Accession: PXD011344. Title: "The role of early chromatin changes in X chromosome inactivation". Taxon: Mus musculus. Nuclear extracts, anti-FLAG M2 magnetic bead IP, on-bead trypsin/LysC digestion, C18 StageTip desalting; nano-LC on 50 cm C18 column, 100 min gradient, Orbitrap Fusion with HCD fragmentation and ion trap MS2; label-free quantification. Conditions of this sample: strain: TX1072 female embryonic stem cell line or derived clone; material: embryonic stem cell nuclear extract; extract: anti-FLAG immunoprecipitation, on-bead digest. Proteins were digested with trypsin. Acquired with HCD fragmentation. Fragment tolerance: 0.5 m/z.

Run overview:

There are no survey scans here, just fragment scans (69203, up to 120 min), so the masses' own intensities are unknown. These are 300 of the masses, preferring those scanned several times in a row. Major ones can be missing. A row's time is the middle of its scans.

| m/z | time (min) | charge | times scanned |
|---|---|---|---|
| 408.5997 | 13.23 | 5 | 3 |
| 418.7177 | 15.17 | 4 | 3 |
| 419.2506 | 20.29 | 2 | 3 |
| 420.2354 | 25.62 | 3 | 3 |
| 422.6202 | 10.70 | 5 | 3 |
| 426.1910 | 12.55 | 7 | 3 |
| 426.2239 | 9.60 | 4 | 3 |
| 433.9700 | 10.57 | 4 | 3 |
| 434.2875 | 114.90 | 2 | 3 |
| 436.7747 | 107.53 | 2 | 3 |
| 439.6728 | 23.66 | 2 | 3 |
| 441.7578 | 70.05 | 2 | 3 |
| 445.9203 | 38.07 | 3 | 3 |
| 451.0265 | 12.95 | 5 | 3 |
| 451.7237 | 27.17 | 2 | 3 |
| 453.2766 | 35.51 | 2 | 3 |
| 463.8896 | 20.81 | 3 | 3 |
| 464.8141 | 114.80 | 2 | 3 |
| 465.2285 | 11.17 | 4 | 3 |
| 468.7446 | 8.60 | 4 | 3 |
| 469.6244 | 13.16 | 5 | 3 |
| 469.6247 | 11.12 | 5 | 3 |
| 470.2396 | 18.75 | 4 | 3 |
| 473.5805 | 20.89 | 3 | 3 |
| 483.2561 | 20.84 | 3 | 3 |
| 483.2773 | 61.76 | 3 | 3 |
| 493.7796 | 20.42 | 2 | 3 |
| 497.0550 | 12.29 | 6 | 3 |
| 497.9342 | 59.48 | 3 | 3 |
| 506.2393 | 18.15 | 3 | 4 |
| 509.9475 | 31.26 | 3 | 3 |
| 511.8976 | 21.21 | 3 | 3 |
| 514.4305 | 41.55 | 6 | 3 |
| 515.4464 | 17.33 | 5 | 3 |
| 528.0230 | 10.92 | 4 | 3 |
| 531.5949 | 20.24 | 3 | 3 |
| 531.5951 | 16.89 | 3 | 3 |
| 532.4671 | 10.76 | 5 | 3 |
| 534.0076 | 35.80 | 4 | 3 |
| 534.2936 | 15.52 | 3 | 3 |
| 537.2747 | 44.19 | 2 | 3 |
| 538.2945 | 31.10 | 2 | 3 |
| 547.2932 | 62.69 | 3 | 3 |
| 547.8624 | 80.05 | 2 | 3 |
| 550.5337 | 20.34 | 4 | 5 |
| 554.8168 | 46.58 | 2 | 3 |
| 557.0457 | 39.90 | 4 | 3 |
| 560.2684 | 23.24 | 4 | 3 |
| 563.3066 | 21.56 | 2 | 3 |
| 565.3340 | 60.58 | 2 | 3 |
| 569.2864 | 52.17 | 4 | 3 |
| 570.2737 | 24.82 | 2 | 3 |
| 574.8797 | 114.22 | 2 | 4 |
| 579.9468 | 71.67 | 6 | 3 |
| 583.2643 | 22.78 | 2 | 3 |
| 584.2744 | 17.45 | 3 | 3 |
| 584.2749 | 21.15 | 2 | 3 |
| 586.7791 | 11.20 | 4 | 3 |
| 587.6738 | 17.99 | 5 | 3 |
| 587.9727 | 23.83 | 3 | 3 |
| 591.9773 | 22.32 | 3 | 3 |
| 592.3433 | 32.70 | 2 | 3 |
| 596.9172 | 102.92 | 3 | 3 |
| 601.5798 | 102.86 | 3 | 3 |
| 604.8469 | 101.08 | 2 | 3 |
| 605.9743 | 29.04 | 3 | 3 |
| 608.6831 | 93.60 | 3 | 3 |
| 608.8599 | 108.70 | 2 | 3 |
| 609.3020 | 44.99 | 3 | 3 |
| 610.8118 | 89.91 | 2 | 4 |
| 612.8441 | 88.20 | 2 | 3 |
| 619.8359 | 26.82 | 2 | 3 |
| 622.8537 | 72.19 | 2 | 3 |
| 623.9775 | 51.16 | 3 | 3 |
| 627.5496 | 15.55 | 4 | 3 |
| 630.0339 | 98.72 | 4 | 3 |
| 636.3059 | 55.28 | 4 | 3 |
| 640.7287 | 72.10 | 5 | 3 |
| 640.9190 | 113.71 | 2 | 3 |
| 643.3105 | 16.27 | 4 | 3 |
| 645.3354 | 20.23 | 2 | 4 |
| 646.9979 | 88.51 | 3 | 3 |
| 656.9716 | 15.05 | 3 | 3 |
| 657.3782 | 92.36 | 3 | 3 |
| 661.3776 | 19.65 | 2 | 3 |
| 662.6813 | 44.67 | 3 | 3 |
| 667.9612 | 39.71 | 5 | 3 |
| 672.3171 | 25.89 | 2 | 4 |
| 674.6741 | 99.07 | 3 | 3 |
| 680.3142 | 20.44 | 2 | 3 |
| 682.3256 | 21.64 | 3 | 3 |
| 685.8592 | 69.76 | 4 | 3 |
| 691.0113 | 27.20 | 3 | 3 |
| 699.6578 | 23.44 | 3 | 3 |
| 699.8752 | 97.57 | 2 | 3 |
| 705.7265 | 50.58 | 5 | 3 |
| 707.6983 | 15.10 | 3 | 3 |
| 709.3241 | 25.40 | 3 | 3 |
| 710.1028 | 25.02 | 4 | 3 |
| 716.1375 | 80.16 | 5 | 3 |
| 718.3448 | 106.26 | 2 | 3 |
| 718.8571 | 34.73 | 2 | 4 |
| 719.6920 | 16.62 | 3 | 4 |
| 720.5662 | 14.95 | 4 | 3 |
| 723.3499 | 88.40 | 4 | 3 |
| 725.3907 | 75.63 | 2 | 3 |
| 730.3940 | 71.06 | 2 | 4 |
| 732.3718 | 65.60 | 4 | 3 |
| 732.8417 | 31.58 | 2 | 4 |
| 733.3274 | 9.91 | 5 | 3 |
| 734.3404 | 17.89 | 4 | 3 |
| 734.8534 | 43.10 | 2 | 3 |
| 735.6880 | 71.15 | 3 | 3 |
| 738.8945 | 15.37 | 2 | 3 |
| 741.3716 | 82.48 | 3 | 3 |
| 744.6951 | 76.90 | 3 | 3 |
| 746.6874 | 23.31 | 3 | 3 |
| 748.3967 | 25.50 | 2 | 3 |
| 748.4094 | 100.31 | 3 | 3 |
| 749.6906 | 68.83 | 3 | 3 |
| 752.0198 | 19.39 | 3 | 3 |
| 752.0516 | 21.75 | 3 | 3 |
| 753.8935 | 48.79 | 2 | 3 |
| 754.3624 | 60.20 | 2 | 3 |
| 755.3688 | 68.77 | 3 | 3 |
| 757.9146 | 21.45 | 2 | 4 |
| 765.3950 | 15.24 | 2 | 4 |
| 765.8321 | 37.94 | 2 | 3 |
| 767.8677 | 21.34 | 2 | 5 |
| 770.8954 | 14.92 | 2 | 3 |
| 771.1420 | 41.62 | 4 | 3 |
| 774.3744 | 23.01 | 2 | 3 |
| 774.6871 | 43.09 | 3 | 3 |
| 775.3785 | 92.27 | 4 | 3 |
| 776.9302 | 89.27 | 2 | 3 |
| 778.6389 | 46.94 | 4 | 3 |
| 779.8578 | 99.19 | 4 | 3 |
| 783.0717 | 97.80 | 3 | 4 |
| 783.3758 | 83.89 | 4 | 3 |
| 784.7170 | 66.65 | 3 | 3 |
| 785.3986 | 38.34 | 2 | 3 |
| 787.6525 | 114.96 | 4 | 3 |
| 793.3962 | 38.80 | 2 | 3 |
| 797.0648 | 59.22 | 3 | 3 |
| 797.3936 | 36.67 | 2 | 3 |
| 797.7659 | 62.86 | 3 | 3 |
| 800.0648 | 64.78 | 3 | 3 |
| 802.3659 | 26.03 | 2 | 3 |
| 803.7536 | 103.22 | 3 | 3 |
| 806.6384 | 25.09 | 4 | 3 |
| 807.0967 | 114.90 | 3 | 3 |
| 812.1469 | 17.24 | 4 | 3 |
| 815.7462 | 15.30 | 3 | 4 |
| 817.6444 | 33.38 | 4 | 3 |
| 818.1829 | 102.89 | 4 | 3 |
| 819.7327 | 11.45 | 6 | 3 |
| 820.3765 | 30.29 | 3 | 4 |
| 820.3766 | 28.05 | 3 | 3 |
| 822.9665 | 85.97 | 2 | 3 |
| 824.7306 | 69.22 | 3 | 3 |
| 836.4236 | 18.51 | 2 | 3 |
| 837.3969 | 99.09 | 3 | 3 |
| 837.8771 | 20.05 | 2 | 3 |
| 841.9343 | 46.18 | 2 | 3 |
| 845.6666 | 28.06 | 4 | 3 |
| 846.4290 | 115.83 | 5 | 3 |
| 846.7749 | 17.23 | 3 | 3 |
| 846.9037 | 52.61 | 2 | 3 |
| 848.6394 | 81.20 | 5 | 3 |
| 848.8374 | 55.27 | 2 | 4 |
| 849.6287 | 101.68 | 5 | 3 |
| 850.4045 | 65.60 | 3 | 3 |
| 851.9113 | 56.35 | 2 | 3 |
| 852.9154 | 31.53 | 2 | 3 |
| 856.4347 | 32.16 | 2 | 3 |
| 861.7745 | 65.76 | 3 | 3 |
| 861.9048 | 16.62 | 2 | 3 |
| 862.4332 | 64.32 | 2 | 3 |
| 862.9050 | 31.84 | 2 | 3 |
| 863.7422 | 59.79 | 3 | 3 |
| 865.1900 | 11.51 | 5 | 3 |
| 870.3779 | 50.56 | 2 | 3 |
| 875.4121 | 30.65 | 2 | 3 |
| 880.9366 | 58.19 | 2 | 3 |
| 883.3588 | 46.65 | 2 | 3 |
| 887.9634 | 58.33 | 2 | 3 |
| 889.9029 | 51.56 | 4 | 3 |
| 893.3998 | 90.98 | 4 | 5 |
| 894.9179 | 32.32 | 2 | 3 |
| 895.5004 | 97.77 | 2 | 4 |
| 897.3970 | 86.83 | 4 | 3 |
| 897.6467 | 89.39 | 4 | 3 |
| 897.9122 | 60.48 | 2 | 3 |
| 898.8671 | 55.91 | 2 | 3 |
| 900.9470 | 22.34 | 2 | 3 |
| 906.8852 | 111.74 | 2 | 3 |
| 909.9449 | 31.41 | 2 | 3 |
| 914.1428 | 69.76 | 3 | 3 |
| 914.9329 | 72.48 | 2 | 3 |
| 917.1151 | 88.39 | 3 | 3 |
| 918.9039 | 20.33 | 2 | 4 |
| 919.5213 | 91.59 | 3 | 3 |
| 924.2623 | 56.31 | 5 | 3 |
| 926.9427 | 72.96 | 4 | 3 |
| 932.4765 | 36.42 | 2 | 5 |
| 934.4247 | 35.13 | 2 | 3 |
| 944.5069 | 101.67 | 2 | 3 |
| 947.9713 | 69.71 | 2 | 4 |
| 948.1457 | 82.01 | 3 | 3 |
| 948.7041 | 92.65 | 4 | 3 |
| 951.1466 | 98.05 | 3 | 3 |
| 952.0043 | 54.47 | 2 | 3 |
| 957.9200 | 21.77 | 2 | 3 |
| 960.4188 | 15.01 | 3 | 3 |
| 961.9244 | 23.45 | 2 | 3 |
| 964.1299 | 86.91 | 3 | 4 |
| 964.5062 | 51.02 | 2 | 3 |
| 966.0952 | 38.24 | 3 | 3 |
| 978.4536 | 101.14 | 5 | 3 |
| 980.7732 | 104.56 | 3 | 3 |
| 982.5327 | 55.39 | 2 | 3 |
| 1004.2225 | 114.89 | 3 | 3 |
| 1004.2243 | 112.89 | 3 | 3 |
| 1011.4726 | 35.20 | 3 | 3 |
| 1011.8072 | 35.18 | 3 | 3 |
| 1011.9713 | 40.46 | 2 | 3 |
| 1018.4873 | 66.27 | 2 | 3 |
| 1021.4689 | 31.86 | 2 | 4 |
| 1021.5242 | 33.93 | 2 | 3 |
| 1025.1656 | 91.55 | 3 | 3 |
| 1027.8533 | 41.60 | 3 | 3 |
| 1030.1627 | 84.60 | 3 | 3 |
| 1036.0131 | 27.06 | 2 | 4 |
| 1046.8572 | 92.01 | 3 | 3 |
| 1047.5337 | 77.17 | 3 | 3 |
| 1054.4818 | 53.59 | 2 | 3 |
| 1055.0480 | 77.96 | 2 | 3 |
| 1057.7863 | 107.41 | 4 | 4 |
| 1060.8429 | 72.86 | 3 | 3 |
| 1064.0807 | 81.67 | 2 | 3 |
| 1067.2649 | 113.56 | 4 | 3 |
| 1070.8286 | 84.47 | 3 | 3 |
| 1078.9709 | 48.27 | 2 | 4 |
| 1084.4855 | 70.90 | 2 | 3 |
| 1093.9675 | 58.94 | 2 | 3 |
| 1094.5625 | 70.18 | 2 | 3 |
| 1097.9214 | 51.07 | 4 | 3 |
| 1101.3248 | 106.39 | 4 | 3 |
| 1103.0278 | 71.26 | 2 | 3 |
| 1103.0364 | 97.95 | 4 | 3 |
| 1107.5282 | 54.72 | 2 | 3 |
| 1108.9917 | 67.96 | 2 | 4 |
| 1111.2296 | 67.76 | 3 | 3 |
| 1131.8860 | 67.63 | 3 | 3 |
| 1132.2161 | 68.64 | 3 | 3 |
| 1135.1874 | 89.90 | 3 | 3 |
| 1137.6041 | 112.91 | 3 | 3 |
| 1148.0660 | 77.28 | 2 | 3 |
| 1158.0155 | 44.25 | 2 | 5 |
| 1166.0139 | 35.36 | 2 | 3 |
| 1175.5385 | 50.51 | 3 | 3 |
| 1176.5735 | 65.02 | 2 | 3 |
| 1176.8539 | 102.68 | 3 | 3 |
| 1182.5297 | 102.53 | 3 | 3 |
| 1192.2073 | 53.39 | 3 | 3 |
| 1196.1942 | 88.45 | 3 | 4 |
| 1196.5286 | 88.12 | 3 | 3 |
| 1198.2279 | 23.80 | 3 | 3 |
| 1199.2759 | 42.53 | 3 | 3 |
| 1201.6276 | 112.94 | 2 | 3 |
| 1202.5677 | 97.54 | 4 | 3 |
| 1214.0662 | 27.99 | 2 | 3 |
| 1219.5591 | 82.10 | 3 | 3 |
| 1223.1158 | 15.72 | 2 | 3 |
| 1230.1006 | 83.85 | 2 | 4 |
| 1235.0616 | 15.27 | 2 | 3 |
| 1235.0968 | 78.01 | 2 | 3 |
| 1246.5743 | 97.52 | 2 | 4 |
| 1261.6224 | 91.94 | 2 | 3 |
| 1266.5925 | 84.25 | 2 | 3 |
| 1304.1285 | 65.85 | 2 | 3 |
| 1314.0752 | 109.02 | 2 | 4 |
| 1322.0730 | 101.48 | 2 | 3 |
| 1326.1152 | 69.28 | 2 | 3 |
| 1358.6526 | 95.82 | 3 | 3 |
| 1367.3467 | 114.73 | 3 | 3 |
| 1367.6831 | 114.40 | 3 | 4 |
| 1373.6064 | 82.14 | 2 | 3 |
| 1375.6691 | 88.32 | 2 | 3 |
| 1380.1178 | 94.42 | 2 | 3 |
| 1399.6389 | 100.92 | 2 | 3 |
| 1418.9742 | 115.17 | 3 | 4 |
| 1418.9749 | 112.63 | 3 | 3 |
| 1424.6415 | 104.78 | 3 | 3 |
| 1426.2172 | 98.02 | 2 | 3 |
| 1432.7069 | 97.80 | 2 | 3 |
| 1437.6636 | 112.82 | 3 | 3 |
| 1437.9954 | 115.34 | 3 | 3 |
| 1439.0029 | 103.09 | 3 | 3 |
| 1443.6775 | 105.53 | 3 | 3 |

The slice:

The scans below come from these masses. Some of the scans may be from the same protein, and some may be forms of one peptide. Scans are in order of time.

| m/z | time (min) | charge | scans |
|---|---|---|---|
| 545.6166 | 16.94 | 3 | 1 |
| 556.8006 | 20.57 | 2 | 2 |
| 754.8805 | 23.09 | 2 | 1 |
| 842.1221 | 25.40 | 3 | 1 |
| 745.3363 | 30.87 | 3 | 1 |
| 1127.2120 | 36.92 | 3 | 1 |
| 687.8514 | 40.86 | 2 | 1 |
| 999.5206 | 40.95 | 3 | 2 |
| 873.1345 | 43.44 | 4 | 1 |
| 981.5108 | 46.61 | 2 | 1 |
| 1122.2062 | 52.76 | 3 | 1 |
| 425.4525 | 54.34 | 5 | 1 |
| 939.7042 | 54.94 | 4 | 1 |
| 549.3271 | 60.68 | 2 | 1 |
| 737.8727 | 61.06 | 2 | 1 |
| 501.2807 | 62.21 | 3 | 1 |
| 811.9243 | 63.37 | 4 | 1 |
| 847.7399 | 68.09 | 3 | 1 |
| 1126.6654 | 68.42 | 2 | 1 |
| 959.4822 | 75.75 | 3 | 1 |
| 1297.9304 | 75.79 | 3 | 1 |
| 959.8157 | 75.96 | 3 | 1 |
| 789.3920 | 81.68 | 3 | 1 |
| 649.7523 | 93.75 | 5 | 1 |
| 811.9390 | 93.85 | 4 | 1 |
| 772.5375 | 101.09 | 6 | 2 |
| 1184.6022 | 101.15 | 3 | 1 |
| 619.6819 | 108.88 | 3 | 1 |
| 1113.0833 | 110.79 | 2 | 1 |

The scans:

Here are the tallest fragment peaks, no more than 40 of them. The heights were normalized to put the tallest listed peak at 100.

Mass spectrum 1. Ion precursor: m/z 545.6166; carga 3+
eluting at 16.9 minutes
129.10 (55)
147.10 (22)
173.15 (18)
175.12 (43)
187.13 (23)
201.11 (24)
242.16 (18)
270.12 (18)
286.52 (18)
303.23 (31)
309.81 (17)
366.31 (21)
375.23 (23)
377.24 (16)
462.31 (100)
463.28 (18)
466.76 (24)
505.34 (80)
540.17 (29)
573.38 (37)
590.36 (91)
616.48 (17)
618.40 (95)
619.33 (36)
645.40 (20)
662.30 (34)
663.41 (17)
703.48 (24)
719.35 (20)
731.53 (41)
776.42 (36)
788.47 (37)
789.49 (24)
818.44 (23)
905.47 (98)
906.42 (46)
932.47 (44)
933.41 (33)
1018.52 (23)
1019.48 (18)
Labelled peaks: y4 (462.31), y5 (590.36), b9 (932.47), y1 or b2 (175.12), y5-NH3 (573.38), b9 isotope (933.41), b9++ (466.76), y6 (703.48), y7 (818.44), y3 (375.23), a2 (147.10), b3-H2O or y2-H2O (270.12), y4 isotope (463.28)
Call: SSLKQDGTDLQSSLR
Estimated probability: 0.90
From: Pericentrin (Pcnt, P48725)

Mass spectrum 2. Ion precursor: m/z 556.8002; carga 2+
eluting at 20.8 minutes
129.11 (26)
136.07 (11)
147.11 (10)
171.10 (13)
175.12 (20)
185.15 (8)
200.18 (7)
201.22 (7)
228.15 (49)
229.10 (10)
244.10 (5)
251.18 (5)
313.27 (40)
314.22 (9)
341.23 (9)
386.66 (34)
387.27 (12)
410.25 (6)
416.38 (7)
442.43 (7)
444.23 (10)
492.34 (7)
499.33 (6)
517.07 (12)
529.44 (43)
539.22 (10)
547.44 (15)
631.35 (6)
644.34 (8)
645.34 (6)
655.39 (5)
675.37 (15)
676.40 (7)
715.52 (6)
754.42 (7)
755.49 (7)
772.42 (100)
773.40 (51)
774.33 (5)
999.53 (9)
Labelled peaks: y7 (772.42), y7 isotope (773.40), b3 (228.15), a4 (313.27), y7++ (386.66), y1-H2O (129.11), y6 (675.37), b2 (171.10), y1 (147.11), b4 (341.23), y10 (999.53), y6 isotope (676.40), y7-NH3 (755.49), y7-H2O (754.42), a3 (200.18), a5 (410.25)
Call: LGGLPPDSTQK
Estimated probability: 0.99
From: Pericentrin (Pcnt, P48725)

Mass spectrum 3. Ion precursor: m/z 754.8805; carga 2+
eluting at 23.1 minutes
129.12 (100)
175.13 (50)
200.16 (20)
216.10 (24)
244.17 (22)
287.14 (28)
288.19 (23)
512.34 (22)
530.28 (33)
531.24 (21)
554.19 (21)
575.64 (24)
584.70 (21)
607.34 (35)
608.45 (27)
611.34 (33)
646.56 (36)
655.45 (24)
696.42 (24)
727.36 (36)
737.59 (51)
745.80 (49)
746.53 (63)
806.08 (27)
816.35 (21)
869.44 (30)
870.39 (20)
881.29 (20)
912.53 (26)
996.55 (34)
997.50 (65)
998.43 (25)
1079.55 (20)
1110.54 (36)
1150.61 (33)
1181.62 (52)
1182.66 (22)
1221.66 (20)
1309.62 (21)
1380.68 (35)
Labelled peaks: y8 (997.50), y10 (1181.62), y1 (175.13), precursor-H2O++ (745.80), y9 (1110.54), y12 (1380.68), y5 (611.34), y7 (869.44), y8 isotope (998.43), y11++ (655.45), y2 (288.19), y10 isotope (1182.66), b5 (512.34), y11 (1309.62), b11 (1221.66), y7 isotope (870.39), b2 (200.16)
Call: KAQALQEECGYLR
Estimated probability: 0.99
From: Neurofilament heavy polypeptide (Nefh, P19246)

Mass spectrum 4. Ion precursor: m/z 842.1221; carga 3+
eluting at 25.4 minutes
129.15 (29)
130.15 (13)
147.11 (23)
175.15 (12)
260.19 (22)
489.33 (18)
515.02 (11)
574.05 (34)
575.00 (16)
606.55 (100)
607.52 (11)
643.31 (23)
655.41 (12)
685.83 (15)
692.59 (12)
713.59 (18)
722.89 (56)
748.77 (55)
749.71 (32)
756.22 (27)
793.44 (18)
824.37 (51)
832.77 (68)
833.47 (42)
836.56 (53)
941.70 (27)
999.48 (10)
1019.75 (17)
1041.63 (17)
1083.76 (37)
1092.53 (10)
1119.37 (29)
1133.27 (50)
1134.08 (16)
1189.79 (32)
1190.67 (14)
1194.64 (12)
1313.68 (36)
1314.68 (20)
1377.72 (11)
Labelled peaks: y10++ (606.55), b18+++ (722.89), y13++ (748.77), precursor-H2O+++ (836.56), b19++ (1133.27), b18++ (1083.76), b11 (1313.68), b20++ (1189.79), y1-H2O (129.15), y19-H2O++ (1119.37), y16++ (941.70), b5 (643.31), y1 (147.11), y2 (260.19), b11 isotope (1314.68), b20+++ (793.44), b17++ (1019.75), y10-NH3 (1194.64), y12++ (692.59), b8++ (515.02), y17++ (999.48)
Call: LREEDQKEIGDLRAQQQQVLK
Estimated probability: 0.99
From: Disks large homolog 5 (Dlg5, E9Q9R9)

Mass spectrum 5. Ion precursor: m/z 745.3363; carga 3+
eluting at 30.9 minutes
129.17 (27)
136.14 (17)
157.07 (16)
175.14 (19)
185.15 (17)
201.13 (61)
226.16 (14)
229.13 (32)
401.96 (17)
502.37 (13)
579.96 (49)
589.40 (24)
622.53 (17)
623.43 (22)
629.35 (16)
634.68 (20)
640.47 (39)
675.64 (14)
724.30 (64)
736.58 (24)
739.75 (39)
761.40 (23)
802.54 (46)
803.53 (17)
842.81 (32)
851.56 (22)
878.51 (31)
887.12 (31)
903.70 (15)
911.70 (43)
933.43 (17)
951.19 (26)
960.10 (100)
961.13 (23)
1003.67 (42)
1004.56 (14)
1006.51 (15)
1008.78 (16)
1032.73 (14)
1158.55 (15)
Labelled peaks: y17++ (960.10), a2 (201.13), y10++ (579.96), y16++ (911.70), y18++ (1003.67), y17+++ (640.47), precursor-H2O+++ (739.75), b2 (229.13), y17-H2O++ (951.19), y5 (589.40), y11++ (623.43), y1 (175.14), y8 (933.43), y1-H2O (157.07), y10 (1158.55), y4 (502.37)
Call: DLSPPDNHLSPQNDDSPETR
Estimated probability: 0.99
From: E3 ubiquitin-protein ligase TRIM37 (Trim37, Q6PCX9)

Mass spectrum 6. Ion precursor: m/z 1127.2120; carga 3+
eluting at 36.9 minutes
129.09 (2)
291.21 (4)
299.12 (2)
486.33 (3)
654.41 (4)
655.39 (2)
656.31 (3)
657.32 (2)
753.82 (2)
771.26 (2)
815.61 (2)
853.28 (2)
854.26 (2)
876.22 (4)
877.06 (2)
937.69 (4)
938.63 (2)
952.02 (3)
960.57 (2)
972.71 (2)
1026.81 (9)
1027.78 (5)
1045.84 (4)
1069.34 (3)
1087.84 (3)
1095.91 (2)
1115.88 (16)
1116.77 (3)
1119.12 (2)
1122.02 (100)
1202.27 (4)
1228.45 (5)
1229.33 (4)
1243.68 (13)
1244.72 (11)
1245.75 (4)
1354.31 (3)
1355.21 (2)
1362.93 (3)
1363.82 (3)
Labelled peaks: precursor-NH3+++ (1122.02), y16++ (937.69), y21++ (1202.27), y3 (291.21), y6 (656.31), y25+++ (952.02), y7 (771.26), b3 (299.12), y6 isotope (657.32)
Call: QGLLDKHGKPTDN[Deamidated]TPATWKQDYIDYSDSGK
Estimated probability: 0.40
Could also be: QGLLDKHGKPTDNTPATWKQDYIDYSDSGK with an M+1 precursor (confidence 0.35); QGLLDKHGKPTDNTPATWKQ[Deamidated]DYIDYSDSGK (confidence 0.10)
From: H/ACA ribonucleoprotein complex subunit DKC1 (Dkc1, Q9ESX5)

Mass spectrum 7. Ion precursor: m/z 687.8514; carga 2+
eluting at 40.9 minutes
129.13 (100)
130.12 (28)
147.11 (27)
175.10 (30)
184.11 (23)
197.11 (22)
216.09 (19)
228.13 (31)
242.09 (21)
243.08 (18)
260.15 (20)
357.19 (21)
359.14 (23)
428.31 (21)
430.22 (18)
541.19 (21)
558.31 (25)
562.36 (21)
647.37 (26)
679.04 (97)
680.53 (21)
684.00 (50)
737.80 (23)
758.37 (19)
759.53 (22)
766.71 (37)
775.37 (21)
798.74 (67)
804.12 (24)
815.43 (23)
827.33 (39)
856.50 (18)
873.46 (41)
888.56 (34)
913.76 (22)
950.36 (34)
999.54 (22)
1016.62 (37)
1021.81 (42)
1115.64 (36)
Labelled peaks: y1-H2O (129.13), precursor-H2O++ (679.04), y8 (1016.62), y9 (1115.64), y7 (888.56), y1 (147.11), y5 (647.37), y9++ (558.31), b3 (359.14), y8-NH3 (999.54), y6 (775.37), b2-H2O (242.09), b2 (260.15), y6-NH3 (758.37)
Call: QMVQLQEELEK
Estimated probability: 0.98
From: Pericentrin (Pcnt, P48725)

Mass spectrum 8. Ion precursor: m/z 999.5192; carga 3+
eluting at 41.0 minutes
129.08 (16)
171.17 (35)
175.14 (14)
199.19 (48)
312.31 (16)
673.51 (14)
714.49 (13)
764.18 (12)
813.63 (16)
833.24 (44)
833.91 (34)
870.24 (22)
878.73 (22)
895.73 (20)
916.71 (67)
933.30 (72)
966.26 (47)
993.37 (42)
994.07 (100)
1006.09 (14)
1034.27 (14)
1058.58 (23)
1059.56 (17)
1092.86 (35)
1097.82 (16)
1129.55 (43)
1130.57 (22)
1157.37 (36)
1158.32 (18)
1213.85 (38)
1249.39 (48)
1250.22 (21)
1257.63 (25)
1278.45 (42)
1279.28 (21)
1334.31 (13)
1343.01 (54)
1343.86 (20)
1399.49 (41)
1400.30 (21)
Labelled peaks: y23++ (1343.01), b2 (199.19), y9 (1129.55), y22++ (1278.45), y24++ (1399.49), y20++ (1157.37), y19++ (1092.86), a2 (171.17), y10 (1257.63), y8 (1058.58), y9 isotope (1130.57), y15++ (878.73), y8 isotope (1059.56), b3 (312.31), y5 (673.51), y1 (175.14), b19++ (1034.27), y23-H2O++ (1334.31)
Call: VVLEELESERGKGQ[Deamidated]ALQAQQEEQQLR
Estimated probability: 0.50
Could also be: VVLEELESERGKGQALQAQQEEQQLR with an M+1 precursor (confidence 0.20); VVLEELESERGKGQALQ[Deamidated]AQQEEQQLR (confidence 0.05)
From: Pericentrin (Pcnt, P48725), if the peptide is right

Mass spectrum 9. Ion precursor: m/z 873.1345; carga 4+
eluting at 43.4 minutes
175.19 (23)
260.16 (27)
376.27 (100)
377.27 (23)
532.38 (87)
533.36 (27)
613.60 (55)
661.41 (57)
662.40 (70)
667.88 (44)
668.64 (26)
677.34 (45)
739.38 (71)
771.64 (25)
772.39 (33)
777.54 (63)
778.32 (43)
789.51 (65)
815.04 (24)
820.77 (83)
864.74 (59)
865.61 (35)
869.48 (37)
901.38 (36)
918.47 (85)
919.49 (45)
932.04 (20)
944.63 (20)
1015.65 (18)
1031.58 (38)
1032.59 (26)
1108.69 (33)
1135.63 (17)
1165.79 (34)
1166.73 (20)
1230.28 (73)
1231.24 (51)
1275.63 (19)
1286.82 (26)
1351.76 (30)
Labelled peaks: y3 (376.27), y5 (532.38), y8 (918.47), b23+++ (820.77), b23++ (1230.28), b21+++ (739.38), y7 (789.51), b22+++ (777.54), y6 (661.41), b19+++ (677.34), y8 isotope (919.49), y9 (1031.58), b22++ (1165.79), y5 isotope (533.36), y9 isotope (1032.59), b24++ (1286.82), y3 isotope (377.27), y1 (175.19), y11 (1275.63)
Call: M[Oxidation]QLD[Dehydrated]QHQPHVASIGCANPCADDELEQEGVSNR
Estimated probability: 0.10
Could also be: MQLD[Dehydrated]QHQPHVASIGCANP[Oxidation]CADDELEQEGVSNR (confidence 0.05); M[Oxidation]QLDQHQPHVASIGCANPCAD[Dehydrated]DELEQEGVSNR (confidence 0.05); M[Oxidation]QLDQHQPHVAS[Dehydrated]IGCANPCADDELEQEGVSNR (confidence 0.05)
The site of the modification is ambiguous.
From: Pericentrin (Pcnt, P48725), if the peptide is right

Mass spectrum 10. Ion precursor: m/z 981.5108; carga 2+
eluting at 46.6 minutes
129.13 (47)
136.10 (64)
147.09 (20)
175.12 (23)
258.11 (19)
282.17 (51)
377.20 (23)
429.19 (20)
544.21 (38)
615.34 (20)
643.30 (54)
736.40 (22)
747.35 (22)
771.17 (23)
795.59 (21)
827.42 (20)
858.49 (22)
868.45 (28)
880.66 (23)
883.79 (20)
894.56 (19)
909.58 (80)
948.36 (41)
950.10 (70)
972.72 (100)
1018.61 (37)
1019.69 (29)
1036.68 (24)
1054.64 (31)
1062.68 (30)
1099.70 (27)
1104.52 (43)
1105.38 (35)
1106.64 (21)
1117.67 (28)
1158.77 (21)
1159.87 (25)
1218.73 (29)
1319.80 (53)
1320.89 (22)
Labelled peaks: precursor-H2O++ (972.72), y16++ (909.58), b6 (643.30), y12 (1319.80), b3 (282.17), y1-H2O (129.13), b5 (544.21), y9 (1018.61), y11 (1218.73), y9 isotope (1019.69), y10 (1117.67), y10-H2O (1099.70), y3 (377.20), y6 (747.35), y12 isotope (1320.89), y1 (147.09), a6 (615.34), b4 (429.19), b8-H2O (827.42), y2-H2O (258.11)
Call: SGHFDVTTVASIKEITEK
Estimated probability: 0.99
From: Disks large homolog 5 (Dlg5, E9Q9R9)

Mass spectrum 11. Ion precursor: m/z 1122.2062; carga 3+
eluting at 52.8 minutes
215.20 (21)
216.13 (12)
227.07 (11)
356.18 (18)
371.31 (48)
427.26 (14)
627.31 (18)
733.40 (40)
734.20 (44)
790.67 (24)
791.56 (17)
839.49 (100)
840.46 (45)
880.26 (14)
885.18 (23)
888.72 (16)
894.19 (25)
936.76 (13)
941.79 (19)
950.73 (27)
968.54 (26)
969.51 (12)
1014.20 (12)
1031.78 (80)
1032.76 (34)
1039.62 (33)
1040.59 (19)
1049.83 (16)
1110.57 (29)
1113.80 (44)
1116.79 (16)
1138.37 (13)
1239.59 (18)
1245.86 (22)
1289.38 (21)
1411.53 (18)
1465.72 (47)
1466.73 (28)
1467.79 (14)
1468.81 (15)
Labelled peaks: y7 (839.49), y3 (371.31), y13 (1465.72), y7 isotope (840.46), y13++ (733.40), y9 (1039.62), y10 (1110.57), y13 isotope (1466.73), b20++ (950.73), y8 (968.54), b19++ (894.19), b19-H2O++ (885.18), y24++ (1245.86), b2 (215.20), y25++ (1289.38), y9 isotope (1040.59), y11 (1239.59), y27++ (1411.53), y22++ (1138.37), y8 isotope (969.51)
Call: LTSQGGPFSSQASGHSGSLLPEEAAEPQQDPVR
Estimated probability: 0.90
From: Pericentrin (Pcnt, P48725)

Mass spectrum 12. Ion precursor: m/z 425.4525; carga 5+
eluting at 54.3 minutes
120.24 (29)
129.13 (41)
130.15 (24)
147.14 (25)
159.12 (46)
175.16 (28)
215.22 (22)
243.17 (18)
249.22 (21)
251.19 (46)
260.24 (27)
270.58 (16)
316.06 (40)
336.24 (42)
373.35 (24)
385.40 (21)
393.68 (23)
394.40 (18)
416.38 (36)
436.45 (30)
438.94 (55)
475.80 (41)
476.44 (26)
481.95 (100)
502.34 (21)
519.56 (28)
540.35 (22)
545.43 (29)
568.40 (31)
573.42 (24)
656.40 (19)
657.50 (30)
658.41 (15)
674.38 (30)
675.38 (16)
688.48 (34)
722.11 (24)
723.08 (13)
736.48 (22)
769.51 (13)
Labelled peaks: y11+++ (481.95), y10+++ (438.94), b2 (251.19), a3 (336.24), y3 (416.38), b5 (568.40), y5 (674.38), y10++ or y5-NH3 (657.50), immonium F (120.24), y4 (545.43), y1 (175.16), y12+++ (519.56), y11++ (722.11), b9++ or a5 (540.35), y5-H2O (656.40), y6++ (394.40), y5 isotope (675.38), y6-H2O or y12-H2O++ (769.51)
Call: LHLGFIEIREKLEELKR
Estimated probability: 0.99
From: Putative RNA-binding protein Luc7-like 2 (Luc7l2, Q7TNC4)

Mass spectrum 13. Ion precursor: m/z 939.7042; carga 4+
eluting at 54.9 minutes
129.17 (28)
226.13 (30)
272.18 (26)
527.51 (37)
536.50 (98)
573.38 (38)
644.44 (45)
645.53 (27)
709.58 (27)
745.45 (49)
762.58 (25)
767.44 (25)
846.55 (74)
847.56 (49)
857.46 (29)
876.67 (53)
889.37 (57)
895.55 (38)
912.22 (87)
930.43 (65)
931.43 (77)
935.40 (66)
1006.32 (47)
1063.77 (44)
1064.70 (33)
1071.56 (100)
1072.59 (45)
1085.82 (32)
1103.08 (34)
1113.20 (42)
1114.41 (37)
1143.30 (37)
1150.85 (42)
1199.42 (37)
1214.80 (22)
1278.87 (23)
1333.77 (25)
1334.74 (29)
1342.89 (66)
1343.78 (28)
Labelled peaks: y10 (1071.56), y10++ (536.50), y8 (846.55), precursor-H2O++++ (935.40), y8 isotope (847.56), y7 (745.45), y10 isotope (1072.59), y6 (644.44), y5 (573.38), y2 (272.18), b15++ (762.58), y24-NH3++ or b25++ (1278.87)
Call: GSLSHSECSTPPRSPLNIDTLSSCSQPQTTASTLPR
Estimated probability: 0.90
From: Disks large homolog 5 (Dlg5, E9Q9R9)

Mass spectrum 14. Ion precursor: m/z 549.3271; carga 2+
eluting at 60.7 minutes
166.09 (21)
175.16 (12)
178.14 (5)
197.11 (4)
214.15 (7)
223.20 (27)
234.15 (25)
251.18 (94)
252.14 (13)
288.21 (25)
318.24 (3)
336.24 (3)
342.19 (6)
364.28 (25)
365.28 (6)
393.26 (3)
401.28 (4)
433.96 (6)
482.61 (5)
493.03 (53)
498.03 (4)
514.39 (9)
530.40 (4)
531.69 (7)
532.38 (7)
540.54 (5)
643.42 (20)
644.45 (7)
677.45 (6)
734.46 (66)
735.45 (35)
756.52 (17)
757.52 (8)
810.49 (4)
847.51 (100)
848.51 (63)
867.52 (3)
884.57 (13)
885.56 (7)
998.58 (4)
Labelled peaks: y7 (847.51), b2 (251.18), y6 (734.46), y7 isotope (848.51), y8++ (493.03), y6 isotope (735.45), a2 (223.20), b3 (364.28), y2 (288.21), b2-NH3 (234.15), y1 (175.16), y5 (677.45), b3 isotope (365.28), y4 (530.40), b7 (810.49), a4 (393.26), a3 (336.24)
Call: LHLGFIEIR
Estimated probability: 0.99
From: Putative RNA-binding protein Luc7-like 2 (Luc7l2, Q7TNC4)

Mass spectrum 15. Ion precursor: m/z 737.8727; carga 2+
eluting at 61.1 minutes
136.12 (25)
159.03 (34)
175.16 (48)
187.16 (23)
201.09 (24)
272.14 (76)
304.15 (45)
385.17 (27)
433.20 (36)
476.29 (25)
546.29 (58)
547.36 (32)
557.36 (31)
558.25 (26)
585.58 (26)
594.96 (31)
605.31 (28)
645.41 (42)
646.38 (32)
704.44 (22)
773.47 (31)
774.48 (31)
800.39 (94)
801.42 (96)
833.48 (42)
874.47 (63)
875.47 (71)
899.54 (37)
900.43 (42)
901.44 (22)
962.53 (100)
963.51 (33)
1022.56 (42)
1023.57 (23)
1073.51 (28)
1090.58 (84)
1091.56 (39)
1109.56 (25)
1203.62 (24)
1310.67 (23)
Labelled peaks: y8 (962.53), y9 (1090.58), b3 (272.14), y1 (175.16), y7 (833.48), y9 isotope (1091.56), y8 isotope (963.51), y5 (605.31), y9-NH3 (1073.51), b4 (385.17), y4 (476.29), y10 (1203.62), b2 (201.09), y6 (704.44)
Call: EAALQEEVESLTR
Estimated probability: 0.99
From: Pericentrin (Pcnt, P48725)

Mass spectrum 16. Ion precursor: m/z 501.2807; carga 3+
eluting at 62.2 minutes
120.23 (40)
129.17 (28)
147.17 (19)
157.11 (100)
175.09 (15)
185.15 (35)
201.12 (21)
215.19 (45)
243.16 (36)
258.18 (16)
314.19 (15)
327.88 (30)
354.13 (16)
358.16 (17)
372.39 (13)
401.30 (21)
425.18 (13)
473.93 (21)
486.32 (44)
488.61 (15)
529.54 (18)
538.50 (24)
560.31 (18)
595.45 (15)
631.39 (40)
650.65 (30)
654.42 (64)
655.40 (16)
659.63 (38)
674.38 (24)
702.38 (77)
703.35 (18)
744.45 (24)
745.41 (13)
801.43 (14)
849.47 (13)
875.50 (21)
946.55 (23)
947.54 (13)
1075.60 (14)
Labelled peaks: a2 (157.11), y5 (631.39), y11++ (659.63), b2 (185.15), y6 (744.45), y9++ (538.50), y8 (946.55), y7 (875.50), y8++ (473.93), y1 (147.17), y9-H2O++ (529.54), y2-NH3 (258.18), b3 (314.19), y9 (1075.60), y6 isotope (745.41), y8 isotope (947.54)
Call: ALELEAMLEKVQK
Estimated probability: 0.99
From: Pericentrin (Pcnt, P48725)

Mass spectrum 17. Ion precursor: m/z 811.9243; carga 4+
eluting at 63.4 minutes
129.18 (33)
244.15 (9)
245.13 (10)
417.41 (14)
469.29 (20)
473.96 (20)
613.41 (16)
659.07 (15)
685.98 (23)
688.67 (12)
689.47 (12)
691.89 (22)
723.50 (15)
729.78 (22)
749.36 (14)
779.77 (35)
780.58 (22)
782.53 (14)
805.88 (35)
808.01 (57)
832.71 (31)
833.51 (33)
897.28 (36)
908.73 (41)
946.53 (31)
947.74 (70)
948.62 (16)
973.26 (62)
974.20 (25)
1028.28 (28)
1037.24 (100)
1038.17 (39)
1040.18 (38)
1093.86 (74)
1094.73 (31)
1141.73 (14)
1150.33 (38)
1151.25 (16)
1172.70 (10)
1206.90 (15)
Labelled peaks: y17++ (1037.24), y18++ (1093.86), y16++ (973.26), y15++ (908.73), y19++ (1150.33), y13++ or b13++ (779.77), b7 (833.51), b8 (946.53), y17-H2O++ (1028.28), y18+++ (729.78), y17+++ (691.89), b8++ (473.96), y11++ (659.07), y20++ (1206.90), b7++ (417.41), b10 (1172.70), b2 (244.15)
Call: KDFADQQLLIQEEEIKRLEETNASIQR
Estimated probability: 0.90
From: Pericentrin (Pcnt, P48725)

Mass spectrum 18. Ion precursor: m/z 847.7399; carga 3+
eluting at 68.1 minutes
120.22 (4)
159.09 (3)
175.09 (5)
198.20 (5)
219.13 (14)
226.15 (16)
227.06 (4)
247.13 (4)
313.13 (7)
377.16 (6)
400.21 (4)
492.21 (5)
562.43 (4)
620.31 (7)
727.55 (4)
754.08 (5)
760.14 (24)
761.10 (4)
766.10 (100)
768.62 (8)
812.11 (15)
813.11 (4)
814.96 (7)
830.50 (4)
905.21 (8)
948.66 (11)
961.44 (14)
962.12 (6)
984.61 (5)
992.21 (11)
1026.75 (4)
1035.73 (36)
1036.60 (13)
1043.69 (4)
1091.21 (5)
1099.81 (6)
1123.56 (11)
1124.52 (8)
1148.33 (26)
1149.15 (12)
Labelled peaks: y20+++ (766.10), y18++ (1035.73), y20++ (1148.33), y14++ (812.11), b17++ (961.44), a2 (219.13), y9 (1123.56), y16++ (948.66), y17++ (992.21), y13++ (768.62), y9 isotope (1124.52), y21+++ (814.96), y5 (620.31), y3 (377.16), y19++ (1099.81), y1 (175.09), y4 (492.21), b2 (247.13), y9++ (562.43), y7-NH3 (830.50), immonium F (120.22), immonium W (159.09)
Call: VFPQSSSWSGQNIFENIKDSDR
Estimated probability: 0.99
From: Disks large homolog 5 (Dlg5, E9Q9R9)

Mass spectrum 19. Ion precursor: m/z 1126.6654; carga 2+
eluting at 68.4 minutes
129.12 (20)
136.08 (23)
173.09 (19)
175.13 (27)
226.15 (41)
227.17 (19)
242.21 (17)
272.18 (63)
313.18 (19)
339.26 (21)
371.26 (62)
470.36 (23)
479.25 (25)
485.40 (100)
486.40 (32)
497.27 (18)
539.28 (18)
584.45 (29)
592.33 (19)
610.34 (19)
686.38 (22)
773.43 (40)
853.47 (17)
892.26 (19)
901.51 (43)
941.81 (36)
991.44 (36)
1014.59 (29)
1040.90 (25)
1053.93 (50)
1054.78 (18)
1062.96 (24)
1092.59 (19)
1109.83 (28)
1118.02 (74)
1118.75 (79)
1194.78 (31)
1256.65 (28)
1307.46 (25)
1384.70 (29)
Labelled peaks: y4 (485.40), precursor-H2O++ (1118.02), b3 (272.18), b4 (371.26), b20++ (1053.93), y18++ (991.44), y17++ (941.81), y4 isotope (486.40), y10 (1194.78), y5 (584.45), y19++ (1040.90), b5 (470.36), y1-H2O (129.12), b7-H2O (610.34), b2 (173.09), y16++ (892.26), y2-H2O (242.21)
Call: TAVVVGTVTDDVRILEVPKLK
Estimated probability: 0.90
From: Large ribosomal subunit protein eL18 (Rpl18, P35980)

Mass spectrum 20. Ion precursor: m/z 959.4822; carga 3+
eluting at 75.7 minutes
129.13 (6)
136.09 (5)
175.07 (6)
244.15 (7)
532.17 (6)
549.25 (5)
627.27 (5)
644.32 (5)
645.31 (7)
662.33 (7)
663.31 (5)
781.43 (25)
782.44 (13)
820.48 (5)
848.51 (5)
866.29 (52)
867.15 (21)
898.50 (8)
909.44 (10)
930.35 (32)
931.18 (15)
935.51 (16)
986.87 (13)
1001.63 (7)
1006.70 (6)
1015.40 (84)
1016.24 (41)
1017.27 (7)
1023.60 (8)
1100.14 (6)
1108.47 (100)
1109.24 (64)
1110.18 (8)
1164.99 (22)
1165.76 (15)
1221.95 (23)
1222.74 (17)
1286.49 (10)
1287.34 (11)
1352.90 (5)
Labelled peaks: y20++ (1108.47), y19++ (1015.40), y16++ (866.29), y17++ (930.35), y7 (781.43), y22++ (1221.95), y21++ (1164.99), y18++ (986.87), y7 isotope (782.44), y8 (909.44), y23++ (1286.49), b6-NH3 (645.31), b6 (662.33), y2-H2O (244.15), b5-NH3 (532.17), b7 (848.51), a7 (820.48), b6-H2O (644.32), b5 (549.25), immonium Y (136.09)
Call: SSMENLWGLQPRPSASLLQPTASYSR
Estimated probability: 0.90
From: E3 ubiquitin-protein ligase TRIM37 (Trim37, Q6PCX9)

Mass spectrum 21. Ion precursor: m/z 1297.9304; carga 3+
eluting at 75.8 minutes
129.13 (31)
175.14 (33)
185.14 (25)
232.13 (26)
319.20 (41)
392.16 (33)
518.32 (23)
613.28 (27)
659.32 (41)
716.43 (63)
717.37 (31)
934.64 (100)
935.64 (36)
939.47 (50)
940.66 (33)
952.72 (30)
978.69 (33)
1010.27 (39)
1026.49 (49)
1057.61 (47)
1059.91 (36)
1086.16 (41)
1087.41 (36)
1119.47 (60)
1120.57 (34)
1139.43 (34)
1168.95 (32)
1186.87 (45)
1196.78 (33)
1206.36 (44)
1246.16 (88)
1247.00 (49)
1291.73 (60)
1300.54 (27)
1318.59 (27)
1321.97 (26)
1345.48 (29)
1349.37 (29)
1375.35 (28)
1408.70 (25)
Labelled peaks: y7 (716.43), b20++ (1026.49), y3 (319.20), y6 (659.32), y1 (175.14), y7 isotope (717.37), b25-NH3++ (1300.54), b6-H2O (613.28), y2 (232.13), b2-H2O (185.14), b5 (518.32)
Call: TTLSDIKGSSVASTDMQTN[Deamidated]LFCADQAALTTCGPENSGR
Estimated probability: 0.30
Could also be: TTLSDIKGSSVASTDMQ[Deamidated]TNLFCADQAALTTCGPENSGR (confidence 0.10); TTLSDIKGSSVASTDMQTNLFCADQAALTTCGPENSGR with an M+1 precursor (confidence 0.10)
Deamidation and a 13C precursor both add about 1 Da.
From: E3 ubiquitin-protein ligase TRIM37 (Trim37, Q6PCX9), if the peptide is right

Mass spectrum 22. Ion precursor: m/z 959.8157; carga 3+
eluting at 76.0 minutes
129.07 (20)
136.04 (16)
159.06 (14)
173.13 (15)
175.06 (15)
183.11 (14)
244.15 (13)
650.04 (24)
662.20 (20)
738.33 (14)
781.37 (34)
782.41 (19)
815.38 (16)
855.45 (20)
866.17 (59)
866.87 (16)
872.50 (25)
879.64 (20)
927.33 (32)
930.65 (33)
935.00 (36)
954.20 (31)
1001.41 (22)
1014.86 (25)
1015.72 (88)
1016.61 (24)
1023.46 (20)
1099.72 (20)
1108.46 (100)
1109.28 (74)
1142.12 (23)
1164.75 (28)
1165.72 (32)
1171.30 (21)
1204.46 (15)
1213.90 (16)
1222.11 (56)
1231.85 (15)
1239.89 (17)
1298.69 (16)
Compared with scan 20, the neutral mass is about 1.00 Da heavier. Recurring here: scan 20's b6, y7, y16++, y17++, y19++, y20++ and y22++.
Labelled peaks: y20++ (1108.46), y19++ (1015.72), y16++ (866.17), y22++ (1222.11), y7 (781.37), y17++ (930.65), precursor-H2O+++ (954.20), b9-NH3 (1001.41), y9 (1023.46), y20-H2O++ (1099.72), b6 (662.20), y7 isotope (782.41), immonium Y (136.04), y22+++ (815.38), y1 or b2 (175.06), immonium W (159.06), y2-H2O (244.15)
Call: SSMENLWGLQPRPSASLLQ[Deamidated]PTASYSR
Estimated probability: 0.70
Could also be: SSMENLWGLQ[Deamidated]PRPSASLLQPTASYSR (confidence 0.05)
The site of the modification is ambiguous.
From: E3 ubiquitin-protein ligase TRIM37 (Trim37, Q6PCX9), if the peptide is right

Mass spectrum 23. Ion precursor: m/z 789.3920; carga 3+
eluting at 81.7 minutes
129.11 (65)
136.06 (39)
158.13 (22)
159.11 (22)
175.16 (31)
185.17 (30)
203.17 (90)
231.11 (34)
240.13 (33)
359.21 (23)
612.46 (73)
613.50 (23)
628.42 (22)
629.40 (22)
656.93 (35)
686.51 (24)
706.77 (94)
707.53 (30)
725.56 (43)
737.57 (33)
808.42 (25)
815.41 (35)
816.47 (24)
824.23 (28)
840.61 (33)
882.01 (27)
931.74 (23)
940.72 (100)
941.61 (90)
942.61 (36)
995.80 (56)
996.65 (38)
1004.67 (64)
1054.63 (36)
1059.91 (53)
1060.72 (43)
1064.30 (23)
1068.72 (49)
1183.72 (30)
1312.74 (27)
Labelled peaks: y12++ (706.77), y8 (941.61), y5 (612.46), y6 (725.56), immonium Y (136.06), y9 (1054.63), y8 isotope (942.61), y11++ or b11++ (656.93), y7 (840.61), y1 (175.16), y10 (1183.72), y11 (1312.74), y5 isotope (613.50), y1-NH3 (158.13)
Call: M[Oxidation]VQQCCT[Dehydrated]YVEEITDLPVKLR
Estimated probability: 0.80
From: 26S proteasome non-ATPase regulatory subunit 12 (Psmd12, Q9D8W5), if the peptide is right

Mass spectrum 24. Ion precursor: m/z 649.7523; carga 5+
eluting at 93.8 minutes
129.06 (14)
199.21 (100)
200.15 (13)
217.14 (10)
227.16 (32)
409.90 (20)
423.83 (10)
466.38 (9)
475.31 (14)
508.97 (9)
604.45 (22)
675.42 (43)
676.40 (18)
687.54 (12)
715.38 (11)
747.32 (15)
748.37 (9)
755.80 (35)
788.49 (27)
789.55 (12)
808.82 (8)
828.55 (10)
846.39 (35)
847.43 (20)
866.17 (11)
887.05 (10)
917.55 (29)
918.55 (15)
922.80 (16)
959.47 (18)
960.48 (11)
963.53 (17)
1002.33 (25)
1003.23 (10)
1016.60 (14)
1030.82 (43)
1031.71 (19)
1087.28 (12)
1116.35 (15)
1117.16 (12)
Labelled peaks: a2 (199.21), y18++ (1030.82), y6 (675.42), b2 (227.16), y8 (917.55), y7 (788.49), y5 (604.45), y6 isotope (676.40), y25+++ (963.53), y16++ (922.80), y8 isotope (918.55), y1-H2O (129.06), y9 (1016.60), y4 (475.31), y18+++ (687.54), y7 isotope (789.55), y19++ (1087.28), y15++ (866.17), y9++ (508.97), y14++ (808.82)
Call: LIMSERDQVISELDKLQTEVELAESKLK
Estimated probability: 0.99
From: Disks large homolog 5 (Dlg5, E9Q9R9)

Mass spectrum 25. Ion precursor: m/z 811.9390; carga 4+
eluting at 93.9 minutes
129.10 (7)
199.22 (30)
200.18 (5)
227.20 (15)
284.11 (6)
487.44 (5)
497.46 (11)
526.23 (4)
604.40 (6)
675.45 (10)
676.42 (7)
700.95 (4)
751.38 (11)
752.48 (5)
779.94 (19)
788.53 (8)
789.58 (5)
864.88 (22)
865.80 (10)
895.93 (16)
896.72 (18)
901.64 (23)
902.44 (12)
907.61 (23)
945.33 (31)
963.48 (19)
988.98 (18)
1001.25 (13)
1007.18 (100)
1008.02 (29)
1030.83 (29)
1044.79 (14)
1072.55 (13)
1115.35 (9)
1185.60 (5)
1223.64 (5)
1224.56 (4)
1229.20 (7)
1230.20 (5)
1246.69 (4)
Same neutral mass as scan 24, in a different charge state and at about the same time. Shared peaks include scan 24's b2, y5, y6, y7, y18++ and y25+++.
Labelled peaks: y26+++ (1007.18), a2 (199.22), y18++ (1030.83), y25+++ (963.48), b2 (227.20), y27+++ (1044.79), b9 (1072.55), y6 (675.45), b19++ (1115.35), y7 (788.53), y1-H2O (129.10), b21++ (1229.20), y5 (604.40), b8++ (487.44), y7 isotope (789.58), b10 (1185.60), b18+++ (700.95), y11 (1246.69)
Call: LIMSERDQVISELDKLQTEVELAESKLK
Estimated probability: 0.90
From: Disks large homolog 5 (Dlg5, E9Q9R9)

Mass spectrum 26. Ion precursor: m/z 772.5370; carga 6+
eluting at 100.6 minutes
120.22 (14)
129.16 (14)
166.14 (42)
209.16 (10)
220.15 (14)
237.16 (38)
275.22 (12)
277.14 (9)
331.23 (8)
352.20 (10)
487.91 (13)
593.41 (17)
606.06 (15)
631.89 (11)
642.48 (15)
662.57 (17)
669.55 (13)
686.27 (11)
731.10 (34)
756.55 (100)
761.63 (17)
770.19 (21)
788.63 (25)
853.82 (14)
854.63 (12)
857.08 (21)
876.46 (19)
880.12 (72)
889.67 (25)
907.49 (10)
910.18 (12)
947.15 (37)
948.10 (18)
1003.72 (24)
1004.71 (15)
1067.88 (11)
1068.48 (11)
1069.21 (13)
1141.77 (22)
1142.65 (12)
Labelled peaks: y2++ (166.14), b2 (237.16), y16++ (947.15), y12++ (731.10), y15++ (889.67), y13++ or b7-NH3 (788.63), y17++ (1003.72), y19++ (1141.77), b8 (876.46), y11++ (662.57), y19+++ (761.63), y10++ (606.06), b11++ (642.48), immonium F (120.22), y4++ (275.22), b3 (352.20), a2 (209.16), y2 (331.23)
Call: VHDLALRADYEIASKEQDFFFELDAMDHLQSFIADCDRR
Estimated probability: 0.90
From: Putative RNA-binding protein Luc7-like 2 (Luc7l2, Q7TNC4)

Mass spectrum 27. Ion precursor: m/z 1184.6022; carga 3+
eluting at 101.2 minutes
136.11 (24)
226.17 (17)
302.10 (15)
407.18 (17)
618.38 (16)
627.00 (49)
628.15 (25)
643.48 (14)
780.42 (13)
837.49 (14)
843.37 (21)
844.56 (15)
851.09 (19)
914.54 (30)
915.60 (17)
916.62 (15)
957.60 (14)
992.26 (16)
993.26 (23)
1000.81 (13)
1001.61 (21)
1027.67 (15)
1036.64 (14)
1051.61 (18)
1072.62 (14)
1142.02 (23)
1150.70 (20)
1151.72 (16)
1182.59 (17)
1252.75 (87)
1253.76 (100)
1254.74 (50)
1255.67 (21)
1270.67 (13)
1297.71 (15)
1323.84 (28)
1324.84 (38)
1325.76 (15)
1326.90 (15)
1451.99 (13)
Labelled peaks: b23-H2O++ (1253.76), y12 (1252.75), y12++ (627.00), y26-H2O++ (1324.84), y9 (914.54), y13 (1323.84), immonium Y (136.11), y8 (843.37), y9 isotope (915.60), b2-H2O (226.17), b3 (407.18), y10 (1027.67), y8 isotope (844.56), y6 (643.48), b6-H2O (780.42), b18++ (1000.81), y14 (1451.99)
Call: QDYIDYSDSGKNTLVTEAVQAPQLAAEAVNVIK with an M+1 precursor
Estimated probability: 0.80
Could also be: QDYIDYSDSGKN[Deamidated]TLVTEAVQAPQLAAEAVNVIK (confidence 0.05)
From: H/ACA ribonucleoprotein complex subunit DKC1 (Dkc1, Q9ESX5)

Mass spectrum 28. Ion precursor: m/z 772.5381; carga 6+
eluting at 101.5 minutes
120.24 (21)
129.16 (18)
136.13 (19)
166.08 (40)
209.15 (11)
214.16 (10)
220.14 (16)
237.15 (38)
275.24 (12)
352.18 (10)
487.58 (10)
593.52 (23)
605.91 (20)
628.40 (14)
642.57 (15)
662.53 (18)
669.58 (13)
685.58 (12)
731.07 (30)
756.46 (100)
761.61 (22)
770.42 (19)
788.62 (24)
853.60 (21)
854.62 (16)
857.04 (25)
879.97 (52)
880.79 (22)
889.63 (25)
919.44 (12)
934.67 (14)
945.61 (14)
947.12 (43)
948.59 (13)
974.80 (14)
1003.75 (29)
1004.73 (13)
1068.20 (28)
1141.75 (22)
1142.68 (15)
The same precursor as scan 26. The peaks in common include scan 26's y10++, y11++, y12++, y15++, y16++, y17++, y19++ and y19+++.
Labelled peaks: y16++ (947.12), y2++ (166.08), b2 (237.15), y12++ (731.07), y17++ (1003.75), y18++ (1068.20), y15++ (889.63), y13++ or b7-NH3 (788.62), y19+++ (761.61), y19++ (1141.75), immonium F (120.24), y10++ (605.91), immonium Y (136.13), y11++ (662.53), b11++ (642.57), y4++ (275.24), a2 (209.15), b3 (352.18)
Call: VHDLALRADYEIASKEQDFFFELDAMDHLQSFIADCDRR
Estimated probability: 0.90
From: Putative RNA-binding protein Luc7-like 2 (Luc7l2, Q7TNC4)

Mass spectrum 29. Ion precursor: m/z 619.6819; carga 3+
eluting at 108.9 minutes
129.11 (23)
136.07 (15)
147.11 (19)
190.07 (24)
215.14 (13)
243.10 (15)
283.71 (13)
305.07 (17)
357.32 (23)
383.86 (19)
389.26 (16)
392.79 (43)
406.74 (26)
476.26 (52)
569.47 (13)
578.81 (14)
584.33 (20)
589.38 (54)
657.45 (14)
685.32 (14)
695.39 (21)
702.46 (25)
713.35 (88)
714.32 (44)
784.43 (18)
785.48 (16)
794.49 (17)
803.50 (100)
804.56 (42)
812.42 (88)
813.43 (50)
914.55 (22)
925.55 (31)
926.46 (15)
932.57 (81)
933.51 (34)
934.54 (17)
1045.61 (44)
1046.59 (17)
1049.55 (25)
Labelled peaks: y7 (803.50), b7 (812.42), b6 (713.35), y8 (932.57), y5 (589.38), y4 (476.26), b7 isotope (813.43), b6 isotope (714.32), y9 (1045.61), y7 isotope (804.56), y8 isotope (933.51), b8 (925.55), b7++ (406.74), y6 (702.46), y1-H2O (129.11), b6++ (357.32), y8-H2O (914.55), b6-H2O (695.39), b5 (584.33), y1 (147.11), a7 (784.43), b7-H2O (794.49), y9 isotope (1046.59), y3 (389.26), b8 isotope (926.46), a6 or y6-NH3 (685.32), b10-H2O++ (569.47)
Call: EGRLQEVIETLLSLEK
Estimated probability: 0.99
From: 26S proteasome non-ATPase regulatory subunit 12 (Psmd12, Q9D8W5)

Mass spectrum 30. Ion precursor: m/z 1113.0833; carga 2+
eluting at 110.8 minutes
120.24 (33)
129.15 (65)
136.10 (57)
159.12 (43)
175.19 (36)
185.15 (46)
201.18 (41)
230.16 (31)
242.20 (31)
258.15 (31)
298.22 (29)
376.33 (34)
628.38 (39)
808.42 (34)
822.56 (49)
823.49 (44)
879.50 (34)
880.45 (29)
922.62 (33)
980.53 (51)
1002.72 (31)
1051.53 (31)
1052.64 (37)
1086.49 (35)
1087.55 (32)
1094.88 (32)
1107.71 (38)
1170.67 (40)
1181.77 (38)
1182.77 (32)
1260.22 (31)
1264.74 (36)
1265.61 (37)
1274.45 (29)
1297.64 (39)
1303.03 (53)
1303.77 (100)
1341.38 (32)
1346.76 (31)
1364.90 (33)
Labelled peaks: b12 (1303.77), y1-H2O (129.15), immonium Y (136.10), b2 (201.18), b11-H2O (1170.67), y11 (1265.61), y8 (922.62), immonium F (120.24), y12 (1364.90)
Call: ISYQQLGAVLDDVPVQ[Deamidated]GFFK
Estimated probability: 0.30
Could also be: ISYQQLGAVLDDVPVQGFFK with an M+1 precursor (confidence 0.05)
Deamidation and a 13C precursor both add about 1 Da.
From: Protein RRP5 homolog (Pdcd11, Q6NS46), if the peptide is right

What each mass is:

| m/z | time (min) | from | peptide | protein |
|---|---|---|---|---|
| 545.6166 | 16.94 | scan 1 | SSLKQDGTDLQSSLR | Pcnt |
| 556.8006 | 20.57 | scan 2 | LGGLPPDSTQK | Pcnt |
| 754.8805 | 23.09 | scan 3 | KAQALQEECGYLR | Nefh |
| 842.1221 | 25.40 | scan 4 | LREEDQKEIGDLRAQQQQVLK | Dlg5 |
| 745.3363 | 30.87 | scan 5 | DLSPPDNHLSPQNDDSPETR | Trim37 |
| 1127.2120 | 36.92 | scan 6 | QGLLDKHGKPTDN[Deamidated]TPATWKQDYIDYSDSGK (modification uncertain) | Dkc1 |
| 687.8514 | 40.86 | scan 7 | QMVQLQEELEK | Pcnt |
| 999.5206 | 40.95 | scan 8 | VVLEELESERGKGQ[Deamidated]ALQAQQEEQQLR (uncertain) | Pcnt, if the peptide is right |
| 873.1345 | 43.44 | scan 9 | M[Oxidation]QLD[Dehydrated]QHQPHVASIGCANPCADDELEQEGVSNR (only a guess) | Pcnt, if the peptide is right |
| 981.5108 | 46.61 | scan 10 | SGHFDVTTVASIKEITEK | Dlg5 |
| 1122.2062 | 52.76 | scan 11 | LTSQGGPFSSQASGHSGSLLPEEAAEPQQDPVR | Pcnt |
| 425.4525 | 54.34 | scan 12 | LHLGFIEIREKLEELKR | Luc7l2 |
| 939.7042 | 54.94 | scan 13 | GSLSHSECSTPPRSPLNIDTLSSCSQPQTTASTLPR | Dlg5 |
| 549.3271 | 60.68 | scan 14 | LHLGFIEIR | Luc7l2 |
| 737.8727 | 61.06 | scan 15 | EAALQEEVESLTR | Pcnt |
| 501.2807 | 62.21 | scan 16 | ALELEAMLEKVQK | Pcnt |
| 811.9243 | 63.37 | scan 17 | KDFADQQLLIQEEEIKRLEETNASIQR | Pcnt |
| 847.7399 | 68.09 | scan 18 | VFPQSSSWSGQNIFENIKDSDR | Dlg5 |
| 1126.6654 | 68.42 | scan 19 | TAVVVGTVTDDVRILEVPKLK | Rpl18 |
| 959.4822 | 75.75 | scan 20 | SSMENLWGLQPRPSASLLQPTASYSR | Trim37 |
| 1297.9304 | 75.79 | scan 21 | TTLSDIKGSSVASTDMQTN[Deamidated]LFCADQAALTTCGPENSGR (only a guess) | Trim37, if the peptide is right |
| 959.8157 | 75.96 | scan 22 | SSMENLWGLQPRPSASLLQ[Deamidated]PTASYSR (uncertain) | Trim37, if the peptide is right |
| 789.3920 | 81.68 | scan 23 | M[Oxidation]VQQCCT[Dehydrated]YVEEITDLPVKLR (uncertain) | Psmd12, if the peptide is right |
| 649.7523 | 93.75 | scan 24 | LIMSERDQVISELDKLQTEVELAESKLK | Dlg5 |
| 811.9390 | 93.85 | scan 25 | LIMSERDQVISELDKLQTEVELAESKLK | Dlg5 |
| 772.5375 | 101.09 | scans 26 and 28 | VHDLALRADYEIASKEQDFFFELDAMDHLQSFIADCDRR | Luc7l2 |
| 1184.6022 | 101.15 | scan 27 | QDYIDYSDSGKNTLVTEAVQAPQLAAEAVNVIK with an M+1 precursor (modification uncertain) | Dkc1 |
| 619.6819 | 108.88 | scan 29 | EGRLQEVIETLLSLEK | Psmd12 |
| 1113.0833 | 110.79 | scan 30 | ISYQQLGAVLDDVPVQ[Deamidated]GFFK (only a guess) | Pdcd11, if the peptide is right |

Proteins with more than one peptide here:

- Scans 1, 2, 7, 11, 15, 16 and 17: 7 peptides of Pericentrin (Pcnt, P48725). These scans cover residues 1181-1193, 1327-1364, 1819-1851, 2442-2454, 2658-2672 and 2880-2890 of its 2898 residues. Scans 8 and 9 may belong here too.
- Scans 4, 10, 13, 18, 24 and 25: 5 peptides of Disks large homolog 5 (Dlg5, E9Q9R9). These scans cover residues 271-291, 434-461, 795-816, 1292-1327 and 1797-1814 of its 1921 residues.
- Scans 5 and 20: 2 peptides of E3 ubiquitin-protein ligase TRIM37 (Trim37, Q6PCX9). These scans cover residues 452-471 and 630-655 of its 961 residues. Scans 21 and 22 may belong here too.
- Scans 6 and 27: 2 peptides of H/ACA ribonucleoprotein complex subunit DKC1 (Dkc1, Q9ESX5). These scans cover residues 395-446 of its 509 residues.
- Scans 12, 14, 26 and 28: 3 peptides of Putative RNA-binding protein Luc7-like 2 (Luc7l2, Q7TNC4). These scans cover residues 62-100 and 214-230 of its 392 residues.